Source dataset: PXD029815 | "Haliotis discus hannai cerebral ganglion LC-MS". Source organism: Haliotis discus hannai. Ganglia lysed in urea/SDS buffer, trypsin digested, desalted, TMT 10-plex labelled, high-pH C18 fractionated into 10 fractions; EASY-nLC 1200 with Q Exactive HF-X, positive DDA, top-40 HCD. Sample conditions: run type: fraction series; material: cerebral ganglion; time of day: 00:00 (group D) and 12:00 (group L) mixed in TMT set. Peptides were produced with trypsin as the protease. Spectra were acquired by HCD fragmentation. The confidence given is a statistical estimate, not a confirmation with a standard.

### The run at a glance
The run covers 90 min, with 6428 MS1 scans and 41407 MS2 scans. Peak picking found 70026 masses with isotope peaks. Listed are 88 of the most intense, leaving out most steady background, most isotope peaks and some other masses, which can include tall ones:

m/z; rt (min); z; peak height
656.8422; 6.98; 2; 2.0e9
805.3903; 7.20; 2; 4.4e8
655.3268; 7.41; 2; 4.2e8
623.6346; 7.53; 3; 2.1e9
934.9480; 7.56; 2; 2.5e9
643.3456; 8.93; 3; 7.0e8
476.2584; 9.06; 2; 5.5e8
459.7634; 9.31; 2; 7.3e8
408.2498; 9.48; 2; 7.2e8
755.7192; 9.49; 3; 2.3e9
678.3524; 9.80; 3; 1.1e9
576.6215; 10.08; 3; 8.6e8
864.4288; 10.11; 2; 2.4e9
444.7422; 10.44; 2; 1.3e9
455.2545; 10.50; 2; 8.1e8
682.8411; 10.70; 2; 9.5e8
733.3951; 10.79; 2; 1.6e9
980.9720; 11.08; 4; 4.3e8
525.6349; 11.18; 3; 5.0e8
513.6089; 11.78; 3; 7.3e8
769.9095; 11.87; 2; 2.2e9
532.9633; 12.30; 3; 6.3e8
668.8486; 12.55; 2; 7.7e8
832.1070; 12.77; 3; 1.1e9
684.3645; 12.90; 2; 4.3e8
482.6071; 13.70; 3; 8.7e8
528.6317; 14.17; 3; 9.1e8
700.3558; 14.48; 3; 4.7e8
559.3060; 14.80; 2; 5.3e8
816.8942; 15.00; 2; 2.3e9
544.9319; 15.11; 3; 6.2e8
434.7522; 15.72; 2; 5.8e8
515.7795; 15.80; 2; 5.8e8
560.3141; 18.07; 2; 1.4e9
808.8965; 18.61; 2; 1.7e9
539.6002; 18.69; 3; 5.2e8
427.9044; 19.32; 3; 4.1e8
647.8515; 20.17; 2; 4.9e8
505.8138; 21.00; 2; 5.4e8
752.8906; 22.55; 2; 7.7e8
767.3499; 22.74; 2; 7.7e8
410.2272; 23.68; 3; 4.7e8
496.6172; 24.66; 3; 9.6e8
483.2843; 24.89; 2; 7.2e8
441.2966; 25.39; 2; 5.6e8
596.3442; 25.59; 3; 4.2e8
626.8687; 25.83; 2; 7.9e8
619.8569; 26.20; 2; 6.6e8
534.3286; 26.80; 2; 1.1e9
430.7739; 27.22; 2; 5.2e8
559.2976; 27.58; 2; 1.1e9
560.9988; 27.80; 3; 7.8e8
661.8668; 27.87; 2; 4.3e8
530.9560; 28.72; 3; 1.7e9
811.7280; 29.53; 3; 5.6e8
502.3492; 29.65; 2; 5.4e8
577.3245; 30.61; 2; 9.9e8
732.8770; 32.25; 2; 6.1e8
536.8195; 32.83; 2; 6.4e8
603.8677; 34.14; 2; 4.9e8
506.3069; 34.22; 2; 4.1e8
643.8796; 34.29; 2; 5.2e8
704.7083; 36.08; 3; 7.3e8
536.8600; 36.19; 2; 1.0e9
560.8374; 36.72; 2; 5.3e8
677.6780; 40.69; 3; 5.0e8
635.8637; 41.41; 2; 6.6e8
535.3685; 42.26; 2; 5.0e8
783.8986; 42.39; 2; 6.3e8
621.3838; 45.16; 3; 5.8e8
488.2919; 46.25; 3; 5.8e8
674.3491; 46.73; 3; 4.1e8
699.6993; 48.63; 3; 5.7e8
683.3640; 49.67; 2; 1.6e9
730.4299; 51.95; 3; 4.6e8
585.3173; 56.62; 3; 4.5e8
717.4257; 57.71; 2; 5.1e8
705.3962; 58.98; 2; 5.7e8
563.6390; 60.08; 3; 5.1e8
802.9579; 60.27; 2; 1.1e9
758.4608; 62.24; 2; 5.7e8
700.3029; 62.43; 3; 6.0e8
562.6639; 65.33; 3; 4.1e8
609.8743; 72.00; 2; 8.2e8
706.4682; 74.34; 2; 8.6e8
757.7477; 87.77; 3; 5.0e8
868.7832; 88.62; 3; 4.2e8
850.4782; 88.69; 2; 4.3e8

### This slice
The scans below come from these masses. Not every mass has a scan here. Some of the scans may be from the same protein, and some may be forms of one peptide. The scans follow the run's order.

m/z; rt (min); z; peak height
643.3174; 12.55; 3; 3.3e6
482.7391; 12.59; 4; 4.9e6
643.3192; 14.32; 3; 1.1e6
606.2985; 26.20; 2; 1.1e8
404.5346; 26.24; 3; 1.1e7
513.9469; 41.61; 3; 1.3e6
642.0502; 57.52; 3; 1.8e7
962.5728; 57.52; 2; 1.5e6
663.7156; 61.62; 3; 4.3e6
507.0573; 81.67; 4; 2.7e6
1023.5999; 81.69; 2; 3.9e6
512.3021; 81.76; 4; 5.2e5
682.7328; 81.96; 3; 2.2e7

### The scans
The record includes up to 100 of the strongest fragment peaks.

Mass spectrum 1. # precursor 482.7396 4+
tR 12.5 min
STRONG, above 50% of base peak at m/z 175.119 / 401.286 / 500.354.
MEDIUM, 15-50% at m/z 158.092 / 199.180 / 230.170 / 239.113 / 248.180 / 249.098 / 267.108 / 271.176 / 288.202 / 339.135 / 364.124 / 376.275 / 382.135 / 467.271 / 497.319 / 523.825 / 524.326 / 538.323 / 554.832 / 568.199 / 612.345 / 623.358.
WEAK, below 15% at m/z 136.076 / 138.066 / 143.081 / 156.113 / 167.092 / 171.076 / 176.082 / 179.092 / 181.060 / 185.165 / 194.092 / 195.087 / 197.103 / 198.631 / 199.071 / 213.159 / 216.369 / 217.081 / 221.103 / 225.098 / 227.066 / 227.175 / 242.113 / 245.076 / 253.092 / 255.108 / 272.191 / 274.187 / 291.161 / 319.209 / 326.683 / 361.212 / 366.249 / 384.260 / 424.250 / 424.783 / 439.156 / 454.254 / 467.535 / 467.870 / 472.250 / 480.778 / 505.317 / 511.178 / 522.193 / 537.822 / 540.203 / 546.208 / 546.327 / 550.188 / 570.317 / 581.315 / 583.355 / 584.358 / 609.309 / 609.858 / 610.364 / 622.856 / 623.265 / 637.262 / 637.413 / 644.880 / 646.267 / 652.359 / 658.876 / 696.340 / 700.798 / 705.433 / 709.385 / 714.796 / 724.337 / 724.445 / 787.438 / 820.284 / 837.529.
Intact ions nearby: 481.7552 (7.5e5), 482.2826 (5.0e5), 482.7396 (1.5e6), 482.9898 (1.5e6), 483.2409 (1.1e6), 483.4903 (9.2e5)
Rank 1: HEDEGHDDRLSHVLIR [very high, 99%]
Protein: Hemocyanin type 1 (A0A7R6RYX0, Haliotis discus)
Ions assigned: 401.286 [y3], 175.119 [y1], 500.354 [y4], 267.108 [b2], 554.832 [y9^2], 288.202 [y2], 239.113 [a2], 382.135 [b3], 612.345 [y10^2], 364.124 [b3-18], 271.176 [y2-17], 497.319 [y8^2], 249.098 [b2-18], 199.180 [internal LI-28], 568.199 [b5], 158.092 [y1-17], 724.445 [y6], 709.385 [y12^2], 637.413 [y5], 511.178 [b4], 637.262 [b11-18^2], 195.087 [internal GH], 167.092 [internal GH-28], 384.260 [y3-17], 646.267 [b11^2], 837.529 [y7], 227.066 [internal ED-18], 245.076 [internal ED], 319.209 [y5^2], 454.254 [y11^3], 213.159 [internal VL], 185.165 [internal VL-28], 820.284 [b7], 197.103 [internal SH-28], 227.175 [internal LI], 217.081 [internal ED-28], 472.250 [internal DRLS], 540.203 [a5], 546.208 [b9^2], 550.188 [b5-18], 253.092 [internal HD], 714.796 [b12^2], 439.156 [internal DEGH], 225.098 [internal SH]

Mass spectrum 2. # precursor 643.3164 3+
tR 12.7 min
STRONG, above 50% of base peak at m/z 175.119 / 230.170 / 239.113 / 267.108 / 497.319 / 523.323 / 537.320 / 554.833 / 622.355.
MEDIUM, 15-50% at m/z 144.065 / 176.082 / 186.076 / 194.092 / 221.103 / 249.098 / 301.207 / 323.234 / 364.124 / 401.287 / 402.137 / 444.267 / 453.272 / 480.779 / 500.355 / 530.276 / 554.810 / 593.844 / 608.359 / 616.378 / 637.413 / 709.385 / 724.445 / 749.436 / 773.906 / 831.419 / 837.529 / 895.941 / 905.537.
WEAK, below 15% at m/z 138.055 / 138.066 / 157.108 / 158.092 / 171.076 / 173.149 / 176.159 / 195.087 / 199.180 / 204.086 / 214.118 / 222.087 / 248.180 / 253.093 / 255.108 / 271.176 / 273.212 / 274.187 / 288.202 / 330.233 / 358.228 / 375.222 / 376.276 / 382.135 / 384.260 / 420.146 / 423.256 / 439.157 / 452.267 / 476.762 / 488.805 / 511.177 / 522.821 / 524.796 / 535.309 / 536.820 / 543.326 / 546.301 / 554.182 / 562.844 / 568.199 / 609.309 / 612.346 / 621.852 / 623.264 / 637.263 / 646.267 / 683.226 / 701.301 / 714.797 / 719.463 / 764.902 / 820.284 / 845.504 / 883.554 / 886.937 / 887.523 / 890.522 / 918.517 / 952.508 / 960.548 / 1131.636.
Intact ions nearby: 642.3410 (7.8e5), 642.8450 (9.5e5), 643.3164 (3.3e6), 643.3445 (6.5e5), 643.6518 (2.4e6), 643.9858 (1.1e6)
Same neutral mass as scan 1, at another charge and at about the same time. Recurring here: that scan's y4, y5, y6, y7, y8^2, y9^2, y10^2 and y12^2.
Rank 1: HEDEGHDDRLSHVLIR [very high, 99%]
Protein: Hemocyanin type 1 (A0A7R6RYX0, Haliotis discus)
Ions assigned: 175.119 [y1], 267.108 [b2], 554.833 [y9^2], 497.319 [y8^2], 239.113 [a2], 773.906 [y13^2], 249.098 [b2-18], 724.445 [y6], 837.529 [y7], 831.419 [y14^2], 709.385 [y12^2], 364.124 [b3-18], 895.941 [y15^2], 401.287 [y3], 500.355 [y4], 637.413 [y5], 382.135 [b3], 714.797 [b12^2], 271.176 [y2-17], 158.092 [y1-17], 288.202 [y2], 764.902 [y13-18^2], 820.284 [b7], 886.937 [y15-18^2], 646.267 [b11^2], 439.157 [internal DEGH], 384.260 [y3-17], 488.805 [y8-17^2], 568.199 [b5], 637.263 [b11-18^2], 511.177 [b4], 612.346 [y10^2], 157.108 [y1-18]

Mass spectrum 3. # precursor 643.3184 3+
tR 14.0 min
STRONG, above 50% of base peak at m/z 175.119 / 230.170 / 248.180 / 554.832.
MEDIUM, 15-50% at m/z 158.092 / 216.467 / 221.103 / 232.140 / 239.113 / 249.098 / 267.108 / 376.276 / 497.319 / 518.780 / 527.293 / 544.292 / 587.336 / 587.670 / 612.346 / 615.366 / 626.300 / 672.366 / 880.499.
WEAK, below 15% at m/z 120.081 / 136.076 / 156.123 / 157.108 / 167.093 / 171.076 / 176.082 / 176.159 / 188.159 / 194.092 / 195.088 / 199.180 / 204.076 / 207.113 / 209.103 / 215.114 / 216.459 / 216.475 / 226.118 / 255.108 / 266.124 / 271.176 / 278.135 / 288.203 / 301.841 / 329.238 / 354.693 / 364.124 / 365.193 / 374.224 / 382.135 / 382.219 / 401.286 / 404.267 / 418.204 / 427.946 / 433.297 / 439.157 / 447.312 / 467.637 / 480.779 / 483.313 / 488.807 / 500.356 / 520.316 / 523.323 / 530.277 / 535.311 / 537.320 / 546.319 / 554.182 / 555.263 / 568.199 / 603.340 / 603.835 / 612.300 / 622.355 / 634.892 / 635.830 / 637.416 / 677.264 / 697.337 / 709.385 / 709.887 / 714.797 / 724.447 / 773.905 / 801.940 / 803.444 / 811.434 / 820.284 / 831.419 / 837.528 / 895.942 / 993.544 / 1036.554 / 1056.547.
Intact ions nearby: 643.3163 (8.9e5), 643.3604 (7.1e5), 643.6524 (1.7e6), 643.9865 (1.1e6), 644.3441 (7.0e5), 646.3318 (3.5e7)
The same neutral mass as scan 1, in a different charge state, but 2 min later. Recurring here: that scan's y4, y5, y6, y7, y8^2, y9^2, y10^2 and y12^2.
Rank 1: HEDEGHDDRLSHVLIR [very high, 99%]
Protein: Hemocyanin type 1 (A0A7R6RYX0, Haliotis discus)
Ions assigned: 175.119 [y1], 554.832 [y9^2], 267.108 [b2], 497.319 [y8^2], 612.346 [y10^2], 239.113 [a2], 672.366 [y11-17^2], 249.098 [b2-18], 158.092 [y1-17], 837.528 [y7], 724.447 [y6], 364.124 [b3-18], 401.286 [y3], 271.176 [y2-17], 546.319 [y9-17^2], 568.199 [b5], 382.135 [b3], 500.356 [y4], 288.203 [y2], 637.416 [y5], 895.942 [y15^2], 603.835 [y10-17^2], 773.905 [y13^2], 831.419 [y14^2], 488.807 [y8-17^2], 603.340 [y10-18^2], 167.093 [internal GH-28], 709.887 [y12^2 M+1], 157.108 [y1-18], 709.385 [y12^2], 195.088 [internal GH], 439.157 [internal DEGH], 820.284 [b7], 714.797 [b12^2]

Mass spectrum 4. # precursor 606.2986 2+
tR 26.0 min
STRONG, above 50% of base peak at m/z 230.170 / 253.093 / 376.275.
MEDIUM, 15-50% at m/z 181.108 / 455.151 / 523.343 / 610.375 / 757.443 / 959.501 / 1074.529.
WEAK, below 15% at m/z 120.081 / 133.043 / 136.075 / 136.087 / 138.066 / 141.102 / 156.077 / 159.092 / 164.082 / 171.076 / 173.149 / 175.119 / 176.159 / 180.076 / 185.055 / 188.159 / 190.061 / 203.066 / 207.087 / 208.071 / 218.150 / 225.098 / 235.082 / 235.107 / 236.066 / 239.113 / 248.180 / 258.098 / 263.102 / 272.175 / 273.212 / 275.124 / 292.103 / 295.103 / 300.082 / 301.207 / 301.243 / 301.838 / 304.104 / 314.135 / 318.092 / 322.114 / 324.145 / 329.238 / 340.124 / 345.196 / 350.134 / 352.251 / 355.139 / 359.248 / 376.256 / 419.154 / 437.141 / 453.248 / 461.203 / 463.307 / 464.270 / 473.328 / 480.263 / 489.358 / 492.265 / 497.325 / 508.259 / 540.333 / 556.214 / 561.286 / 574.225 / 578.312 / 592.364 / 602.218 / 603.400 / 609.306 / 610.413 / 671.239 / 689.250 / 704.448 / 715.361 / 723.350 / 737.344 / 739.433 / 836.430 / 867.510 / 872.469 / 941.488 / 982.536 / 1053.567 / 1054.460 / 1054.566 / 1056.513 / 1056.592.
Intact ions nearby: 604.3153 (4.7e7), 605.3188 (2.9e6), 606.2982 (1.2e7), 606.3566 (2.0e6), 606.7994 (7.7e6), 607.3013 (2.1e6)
Rank 1: HDSDFSFK(tmt) [very high, 99%]
Protein: Hemocyanin type 1 (A0A7R6RYX0, Haliotis discus)
Ions assigned: 253.093 [b2], 230.170 [tag ion], 376.275 [y1], 610.375 [y3], 757.443 [y4], 523.343 [y2], 959.501 [y6], 1074.529 [y7], 455.151 [b4], 120.081 [Imm-F], 235.082 [b2-18], 872.469 [y5], 225.098 [a2], 437.141 [b4-18], 340.124 [b3], 574.225 [a5], 318.092 [internal DSD], 300.082 [internal DSD-18], 322.114 [b3-18], 941.488 [y6-18], 602.218 [b5], 185.055 [internal DS-18], 235.107 [internal FS], 1056.513 [y7-18], 359.248 [y1-17], 203.066 [internal DS], 592.364 [y3-18], 671.239 [b6-18], 739.433 [y4-18], 689.250 [b6], 350.134 [internal SDF], 263.102 [internal DF]

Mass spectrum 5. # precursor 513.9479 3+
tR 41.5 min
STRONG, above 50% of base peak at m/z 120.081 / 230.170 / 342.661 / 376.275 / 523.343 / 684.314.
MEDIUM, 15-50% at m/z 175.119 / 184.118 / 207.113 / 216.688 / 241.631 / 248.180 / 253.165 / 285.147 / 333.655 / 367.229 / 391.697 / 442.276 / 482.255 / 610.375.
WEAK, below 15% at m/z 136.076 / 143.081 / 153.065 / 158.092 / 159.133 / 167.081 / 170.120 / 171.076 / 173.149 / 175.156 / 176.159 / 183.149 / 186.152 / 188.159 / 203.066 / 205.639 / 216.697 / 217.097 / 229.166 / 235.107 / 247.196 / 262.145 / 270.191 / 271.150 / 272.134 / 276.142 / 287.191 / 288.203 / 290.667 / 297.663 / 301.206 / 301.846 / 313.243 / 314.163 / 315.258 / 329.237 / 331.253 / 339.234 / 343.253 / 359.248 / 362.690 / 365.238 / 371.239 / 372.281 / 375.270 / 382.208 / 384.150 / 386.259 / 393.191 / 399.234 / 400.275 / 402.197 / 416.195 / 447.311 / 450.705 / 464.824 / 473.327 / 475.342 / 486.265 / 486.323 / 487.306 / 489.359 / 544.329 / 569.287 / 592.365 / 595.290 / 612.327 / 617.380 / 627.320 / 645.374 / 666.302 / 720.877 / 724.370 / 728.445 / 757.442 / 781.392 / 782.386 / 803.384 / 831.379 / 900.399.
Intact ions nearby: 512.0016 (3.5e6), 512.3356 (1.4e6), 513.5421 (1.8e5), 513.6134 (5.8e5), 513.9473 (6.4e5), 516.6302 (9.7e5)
Rank 1: (tmt)-HDSDFSFK(tmt)V [high, 85%]
Protein: Hemocyanin type 1 (A0A7R6RYX0, Haliotis discus)
Ions assigned: 230.170 [tag ion], 120.081 [Imm-F], 684.314 [b4], 342.661 [b4^2], 367.229 [b1], 241.631 [b2^2], 285.147 [b3^2], 482.255 [b2], 333.655 [b4-18^2], 184.118 [b1^2], 569.287 [b3], 276.142 [b3-18^2], 339.234 [a1], 592.365 [internal SFK(tmt)], 831.379 [b5], 475.342 [y2], 450.705 [b6-18^2], 803.384 [a5], 900.399 [b6-18], 416.195 [b5^2], 666.302 [b4-18]

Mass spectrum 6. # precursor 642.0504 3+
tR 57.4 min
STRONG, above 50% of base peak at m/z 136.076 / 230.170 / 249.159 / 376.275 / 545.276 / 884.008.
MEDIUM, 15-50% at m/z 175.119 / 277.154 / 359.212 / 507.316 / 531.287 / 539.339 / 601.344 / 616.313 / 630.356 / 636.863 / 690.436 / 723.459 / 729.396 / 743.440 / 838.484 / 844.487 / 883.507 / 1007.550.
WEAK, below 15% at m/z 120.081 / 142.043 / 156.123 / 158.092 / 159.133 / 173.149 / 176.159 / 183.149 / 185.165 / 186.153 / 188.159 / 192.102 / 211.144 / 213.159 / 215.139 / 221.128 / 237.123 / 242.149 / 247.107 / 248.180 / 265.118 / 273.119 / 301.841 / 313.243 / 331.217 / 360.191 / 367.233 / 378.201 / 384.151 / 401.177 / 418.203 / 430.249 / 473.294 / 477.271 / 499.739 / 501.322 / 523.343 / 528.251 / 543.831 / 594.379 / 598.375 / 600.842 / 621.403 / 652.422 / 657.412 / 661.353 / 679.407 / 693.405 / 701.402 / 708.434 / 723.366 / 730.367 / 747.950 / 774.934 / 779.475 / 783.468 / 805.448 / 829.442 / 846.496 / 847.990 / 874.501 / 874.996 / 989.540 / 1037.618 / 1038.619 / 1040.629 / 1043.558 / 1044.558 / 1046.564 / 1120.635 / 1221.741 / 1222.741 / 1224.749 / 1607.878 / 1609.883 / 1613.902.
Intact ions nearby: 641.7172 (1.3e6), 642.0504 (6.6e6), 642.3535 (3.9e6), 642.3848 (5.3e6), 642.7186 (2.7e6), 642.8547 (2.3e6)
Rank 1: (tmt)-EAN(deam)AIK(tmt)DALYK(tmt) [very high, 99%]
Protein: Hemocyanin type 1 (A0A7R6RYX0, Haliotis discus)
Ions assigned: 230.170 [tag ion], 136.076 [Imm-Y], 545.276 [b3], 376.275 [y1], 601.344 [b7^2], 723.459 [y4], 539.339 [y2], 690.436 [y8^2], 359.212 [b1], 616.313 [b4], 838.484 [y5], 636.863 [b8^2], 729.396 [b5], 331.217 [a1], 693.405 [b9^2], 430.249 [b2], 652.422 [y3], 783.468 [y10^2], 657.412 [internal N(deam)AIK(tmt)], 543.831 [b6^2], 774.934 [b10^2], 528.251 [b3-17], 598.375 [y6^2], 747.950 [y9^2], 701.402 [a5]

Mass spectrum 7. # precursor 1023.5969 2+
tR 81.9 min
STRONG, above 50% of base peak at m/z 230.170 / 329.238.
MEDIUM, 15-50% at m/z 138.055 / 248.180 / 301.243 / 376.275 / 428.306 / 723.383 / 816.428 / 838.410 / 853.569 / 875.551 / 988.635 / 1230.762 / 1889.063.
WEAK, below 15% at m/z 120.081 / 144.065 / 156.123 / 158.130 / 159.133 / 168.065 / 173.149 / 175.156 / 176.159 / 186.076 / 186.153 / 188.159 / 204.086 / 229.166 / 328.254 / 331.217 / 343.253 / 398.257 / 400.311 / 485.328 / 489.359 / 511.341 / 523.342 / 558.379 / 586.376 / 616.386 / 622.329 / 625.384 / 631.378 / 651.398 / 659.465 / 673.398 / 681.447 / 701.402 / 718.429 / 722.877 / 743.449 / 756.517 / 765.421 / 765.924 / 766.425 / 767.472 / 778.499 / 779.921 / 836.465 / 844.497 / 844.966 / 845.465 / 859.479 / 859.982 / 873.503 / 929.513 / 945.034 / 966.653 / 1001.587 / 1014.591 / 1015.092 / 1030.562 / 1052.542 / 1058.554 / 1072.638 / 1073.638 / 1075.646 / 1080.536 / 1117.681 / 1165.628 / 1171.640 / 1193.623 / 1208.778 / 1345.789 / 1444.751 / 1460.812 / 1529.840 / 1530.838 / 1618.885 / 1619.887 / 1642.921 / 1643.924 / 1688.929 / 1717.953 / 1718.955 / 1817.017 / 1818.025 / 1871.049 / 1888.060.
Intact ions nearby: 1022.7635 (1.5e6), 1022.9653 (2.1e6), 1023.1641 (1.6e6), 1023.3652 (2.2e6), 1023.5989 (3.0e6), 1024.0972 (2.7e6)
Rank 1: (tmt)-VVGTDDIELPPGILK(tmt) with a sodium ion in place of a proton (+21.982 Da); the site is not settled [high, 90%]
Protein: Hemocyanin type 1 (A0A7R6RYX0, Haliotis discus)
Ions assigned: 230.170 [tag ion], 329.238 [b1], 301.243 [a1], 376.275 [y1], 853.569 [y6], 1230.762 [y9], 428.306 [b2], 816.428 [b6], 701.402 [b5], 1718.955 [y14 M+1], 489.359 [y2], 1080.536 [b8], 1619.887 [y13 M+1], 1345.789 [y10], 1015.092 [precursor-18^2 M+1], 1717.953 [y14], 1618.885 [y13], 485.328 [b3], 1052.542 [a8], 1014.591 [precursor-18^2], 966.653 [y7], 1165.628 [a9], 1193.623 [b9], 400.311 [a2], 1117.681 [y8], 859.982 [y14^2 M+1], 756.517 [y5], 586.376 [b4], 673.398 [y10^2], 929.513 [b7], 1460.812 [y11], 558.379 [a4], 859.479 [y14^2], 659.465 [y4], 1444.751 [b12]

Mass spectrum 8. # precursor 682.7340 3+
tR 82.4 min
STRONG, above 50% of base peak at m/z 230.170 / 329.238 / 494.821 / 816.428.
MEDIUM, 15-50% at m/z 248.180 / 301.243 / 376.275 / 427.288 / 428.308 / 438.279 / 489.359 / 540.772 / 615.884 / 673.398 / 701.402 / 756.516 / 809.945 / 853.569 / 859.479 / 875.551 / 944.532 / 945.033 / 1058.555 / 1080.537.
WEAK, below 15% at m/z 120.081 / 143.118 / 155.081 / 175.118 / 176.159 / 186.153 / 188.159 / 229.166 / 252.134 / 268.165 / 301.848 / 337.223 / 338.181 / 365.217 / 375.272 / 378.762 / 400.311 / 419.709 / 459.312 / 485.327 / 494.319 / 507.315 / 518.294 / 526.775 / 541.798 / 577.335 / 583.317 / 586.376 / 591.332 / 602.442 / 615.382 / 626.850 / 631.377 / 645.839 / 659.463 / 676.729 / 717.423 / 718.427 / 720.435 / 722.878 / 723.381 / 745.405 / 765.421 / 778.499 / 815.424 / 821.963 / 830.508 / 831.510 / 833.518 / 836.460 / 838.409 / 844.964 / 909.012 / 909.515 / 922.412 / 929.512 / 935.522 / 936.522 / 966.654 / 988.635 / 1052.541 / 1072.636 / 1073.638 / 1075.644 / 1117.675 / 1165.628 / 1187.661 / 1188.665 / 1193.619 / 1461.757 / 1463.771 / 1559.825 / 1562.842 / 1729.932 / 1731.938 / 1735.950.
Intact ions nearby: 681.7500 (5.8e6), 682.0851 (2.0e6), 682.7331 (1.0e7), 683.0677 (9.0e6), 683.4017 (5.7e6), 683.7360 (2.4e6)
The same neutral mass as scan 7, at another charge and at about the same time. The peaks in common include scan 7's y2, y4, y5, y6, y7, y8, y10^2 and y14^2.
Rank 1: (tmt)-VVGTDDIELPPGILK(tmt) with a sodium ion in place of a proton (+21.982 Da); the site is not settled [high, 90%]
Protein: Hemocyanin type 1 (A0A7R6RYX0, Haliotis discus)
Ions assigned: 230.170 [tag ion], 816.428 [b6], 329.238 [b1], 376.275 [y1], 615.884 [y9^2], 301.243 [a1], 756.516 [y5], 489.359 [y2], 701.402 [b5], 428.308 [b2], 859.479 [y14^2], 853.569 [y6], 673.398 [y10^2], 427.288 [y6^2], 1080.537 [b8], 809.945 [y13^2], 659.463 [y4], 1165.628 [a9], 378.762 [y5^2], 929.512 [b7], 586.376 [b4], 485.327 [b3], 155.081 [internal PG], 602.442 [y3], 268.165 [internal PGI], 1052.541 [a8], 1193.619 [b9], 400.311 [a2], 365.217 [internal LPPG], 1117.675 [y8], 966.654 [y7], 676.729 [precursor-18^3], 252.134 [internal PPG]

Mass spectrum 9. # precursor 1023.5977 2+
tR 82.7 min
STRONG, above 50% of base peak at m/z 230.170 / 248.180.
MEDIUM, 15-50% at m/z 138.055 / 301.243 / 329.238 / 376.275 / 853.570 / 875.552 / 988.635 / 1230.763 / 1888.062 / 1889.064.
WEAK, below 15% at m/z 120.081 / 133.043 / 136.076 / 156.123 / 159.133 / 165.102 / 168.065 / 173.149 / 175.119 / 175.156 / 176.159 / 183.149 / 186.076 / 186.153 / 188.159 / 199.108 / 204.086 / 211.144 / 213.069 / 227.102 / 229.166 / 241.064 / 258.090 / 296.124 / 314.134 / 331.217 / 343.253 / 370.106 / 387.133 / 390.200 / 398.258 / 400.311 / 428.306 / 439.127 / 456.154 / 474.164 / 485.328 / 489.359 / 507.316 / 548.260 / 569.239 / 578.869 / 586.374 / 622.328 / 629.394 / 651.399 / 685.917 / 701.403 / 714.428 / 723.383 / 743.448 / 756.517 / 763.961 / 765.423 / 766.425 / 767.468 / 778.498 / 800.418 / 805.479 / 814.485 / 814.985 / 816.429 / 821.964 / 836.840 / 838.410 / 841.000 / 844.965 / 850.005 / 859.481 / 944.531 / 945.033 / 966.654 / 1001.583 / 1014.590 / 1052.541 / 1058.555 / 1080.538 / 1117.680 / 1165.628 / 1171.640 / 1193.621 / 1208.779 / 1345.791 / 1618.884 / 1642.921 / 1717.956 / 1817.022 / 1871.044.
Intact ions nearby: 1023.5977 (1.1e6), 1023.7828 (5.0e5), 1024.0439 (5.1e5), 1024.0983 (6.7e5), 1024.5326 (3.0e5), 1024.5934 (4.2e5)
The same neutral mass as scan 8, at another charge and at about the same time. The peaks in common include scan 8's b9, y1, y2, y5, y6, y7, y8 and y14^2.
Rank 1: (tmt)-VVGTDDIELPPGILK(tmt) and a sodium ion in place of a proton (+21.982 Da), position not fixed by the fragments [high, 90%]
Protein: Hemocyanin type 1 (A0A7R6RYX0, Haliotis discus)
Ions assigned: 230.170 [tag ion], 329.238 [b1], 376.275 [y1], 301.243 [a1], 853.570 [y6], 1230.763 [y9], 428.306 [b2], 816.429 [b6], 1717.956 [y14], 1345.791 [y10], 701.403 [b5], 1618.884 [y13], 1080.538 [b8], 1014.590 [precursor-18^2], 489.359 [y2], 485.328 [b3], 1193.621 [b9], 756.517 [y5], 1165.628 [a9], 966.654 [y7], 859.481 [y14^2], 400.311 [a2], 1052.541 [a8], 586.374 [b4], 1117.680 [y8]

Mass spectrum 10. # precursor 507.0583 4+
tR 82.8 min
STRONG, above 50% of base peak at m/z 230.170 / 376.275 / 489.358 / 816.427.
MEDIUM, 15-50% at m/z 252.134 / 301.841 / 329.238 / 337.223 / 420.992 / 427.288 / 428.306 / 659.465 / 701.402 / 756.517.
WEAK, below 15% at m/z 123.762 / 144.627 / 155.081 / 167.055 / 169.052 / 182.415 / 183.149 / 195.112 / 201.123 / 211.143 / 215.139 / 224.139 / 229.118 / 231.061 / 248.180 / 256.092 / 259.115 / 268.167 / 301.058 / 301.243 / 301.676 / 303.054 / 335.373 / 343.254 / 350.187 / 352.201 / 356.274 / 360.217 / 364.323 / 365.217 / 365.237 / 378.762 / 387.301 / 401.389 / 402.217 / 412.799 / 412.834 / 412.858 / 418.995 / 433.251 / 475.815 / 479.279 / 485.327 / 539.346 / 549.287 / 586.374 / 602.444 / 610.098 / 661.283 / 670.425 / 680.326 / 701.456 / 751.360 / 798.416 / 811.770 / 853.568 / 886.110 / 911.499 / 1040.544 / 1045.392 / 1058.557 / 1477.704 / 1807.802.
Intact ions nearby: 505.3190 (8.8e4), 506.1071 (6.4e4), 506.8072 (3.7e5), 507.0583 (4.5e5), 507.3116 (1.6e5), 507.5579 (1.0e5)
Rank 1: (tmt)-VVGTDDIELPPGILK(tmt) isolated at M+1 [very high, 99%]
Protein: Hemocyanin type 1 (A0A7R6RYX0, Haliotis discus)
Ions assigned: 376.275 [y1], 489.358 [y2], 230.170 [tag ion], 816.427 [b6], 252.134 [internal PPG], 427.288 [y6^2], 329.238 [b1], 701.402 [b5], 428.306 [b2], 756.517 [y5], 659.465 [y4], 155.081 [internal PG], 485.327 [b3], 1058.557 [b8], 301.243 [a1], 365.217 [internal LPPG], 378.762 [y5^2], 586.374 [b4], 798.416 [b6-18], 201.123 [internal DI-28], 268.167 [internal PGI], 602.444 [y3], 229.118 [internal DI], 853.568 [y6], 195.112 [internal PP], 539.346 [y8-18^2], 1040.544 [b8-18], 231.061 [internal DD], 211.143 [internal LP], 183.149 [internal LP-28], 911.499 [b7-18]

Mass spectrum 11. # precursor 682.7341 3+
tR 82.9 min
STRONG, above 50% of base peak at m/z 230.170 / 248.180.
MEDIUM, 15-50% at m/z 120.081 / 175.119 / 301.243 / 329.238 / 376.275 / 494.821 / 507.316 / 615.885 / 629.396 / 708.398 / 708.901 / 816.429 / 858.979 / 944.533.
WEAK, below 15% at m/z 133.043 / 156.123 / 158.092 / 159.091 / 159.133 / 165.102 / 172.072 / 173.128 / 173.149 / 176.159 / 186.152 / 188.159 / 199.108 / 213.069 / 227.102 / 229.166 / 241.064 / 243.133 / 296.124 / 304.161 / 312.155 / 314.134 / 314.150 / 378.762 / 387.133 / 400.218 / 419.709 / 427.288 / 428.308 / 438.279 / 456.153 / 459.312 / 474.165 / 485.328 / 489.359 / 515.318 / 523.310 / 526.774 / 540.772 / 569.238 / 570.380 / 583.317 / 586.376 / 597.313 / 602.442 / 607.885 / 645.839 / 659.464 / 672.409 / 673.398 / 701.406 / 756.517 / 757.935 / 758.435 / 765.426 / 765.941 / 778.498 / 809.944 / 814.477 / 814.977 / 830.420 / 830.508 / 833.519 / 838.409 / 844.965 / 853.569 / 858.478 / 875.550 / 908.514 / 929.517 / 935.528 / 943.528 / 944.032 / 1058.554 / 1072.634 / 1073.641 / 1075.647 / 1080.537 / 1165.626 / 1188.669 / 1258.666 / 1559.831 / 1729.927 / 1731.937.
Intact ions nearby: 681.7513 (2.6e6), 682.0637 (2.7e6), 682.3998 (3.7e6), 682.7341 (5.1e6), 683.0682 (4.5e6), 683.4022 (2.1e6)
The same precursor as scan 8 and at about the same time. Recurring here: that scan's y4, y5, y5^2, y6, y6^2, y9^2, y10^2 and y13^2.
Rank 1: (tmt)-VVGTDDIELPPGILK(tmt) plus a sodium ion in place of a proton (+21.982 Da), site not determined [high, 90%]
Protein: Hemocyanin type 1 (A0A7R6RYX0, Haliotis discus)
Ions assigned: 230.170 [tag ion], 329.238 [b1], 376.275 [y1], 301.243 [a1], 816.429 [b6], 615.885 [y9^2], 756.517 [y5], 489.359 [y2], 701.406 [b5], 673.398 [y10^2], 428.308 [b2], 853.569 [y6], 427.288 [y6^2], 659.464 [y4], 1080.537 [b8], 586.376 [b4], 809.944 [y13^2], 929.517 [b7], 485.328 [b3], 378.762 [y5^2], 602.442 [y3]

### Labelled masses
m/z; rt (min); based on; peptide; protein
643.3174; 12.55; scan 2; HEDEGHDDRLSHVLIR; Hemocyanin type 1 (A0A7R6RYX0)
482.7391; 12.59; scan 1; HEDEGHDDRLSHVLIR; Hemocyanin type 1 (A0A7R6RYX0)
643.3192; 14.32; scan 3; HEDEGHDDRLSHVLIR; Hemocyanin type 1 (A0A7R6RYX0)
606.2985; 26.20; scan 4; HDSDFSFK(tmt); Hemocyanin type 1 (A0A7R6RYX0)
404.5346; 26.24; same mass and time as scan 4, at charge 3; HDSDFSFK(tmt); Hemocyanin type 1 (A0A7R6RYX0)
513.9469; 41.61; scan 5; (tmt)-HDSDFSFK(tmt)V; Hemocyanin type 1 (A0A7R6RYX0)
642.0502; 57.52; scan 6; (tmt)-EAN(deam)AIK(tmt)DALYK(tmt); Hemocyanin type 1 (A0A7R6RYX0)
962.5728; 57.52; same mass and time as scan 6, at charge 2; (tmt)-EAN(deam)AIK(tmt)DALYK(tmt); Hemocyanin type 1 (A0A7R6RYX0)
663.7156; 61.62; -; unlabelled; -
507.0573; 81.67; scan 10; (tmt)-VVGTDDIELPPGILK(tmt) isolated at M+1; Hemocyanin type 1 (A0A7R6RYX0)
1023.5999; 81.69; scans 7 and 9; (tmt)-VVGTDDIELPPGILK(tmt) with a sodium ion in place of a proton (+21.982 Da); the site is not settled; Hemocyanin type 1 (A0A7R6RYX0)
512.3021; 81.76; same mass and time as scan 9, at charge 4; (tmt)-VVGTDDIELPPGILK(tmt) plus a sodium ion in place of a proton (+21.982 Da), site not determined; Hemocyanin type 1 (A0A7R6RYX0)
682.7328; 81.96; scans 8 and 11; (tmt)-VVGTDDIELPPGILK(tmt) and a sodium ion in place of a proton (+21.982 Da), position not fixed by the fragments; Hemocyanin type 1 (A0A7R6RYX0)

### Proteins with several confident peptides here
- Scans 1, 2, 3, 4, 5, 6, 7, 8, 9, 10 and 11: 5 peptides of Hemocyanin type 1 (A0A7R6RYX0, Haliotis discus). These scans cover residues 2877-2885, 2887-2901, 2917-2932 and 2942-2952 of its 3420 residues.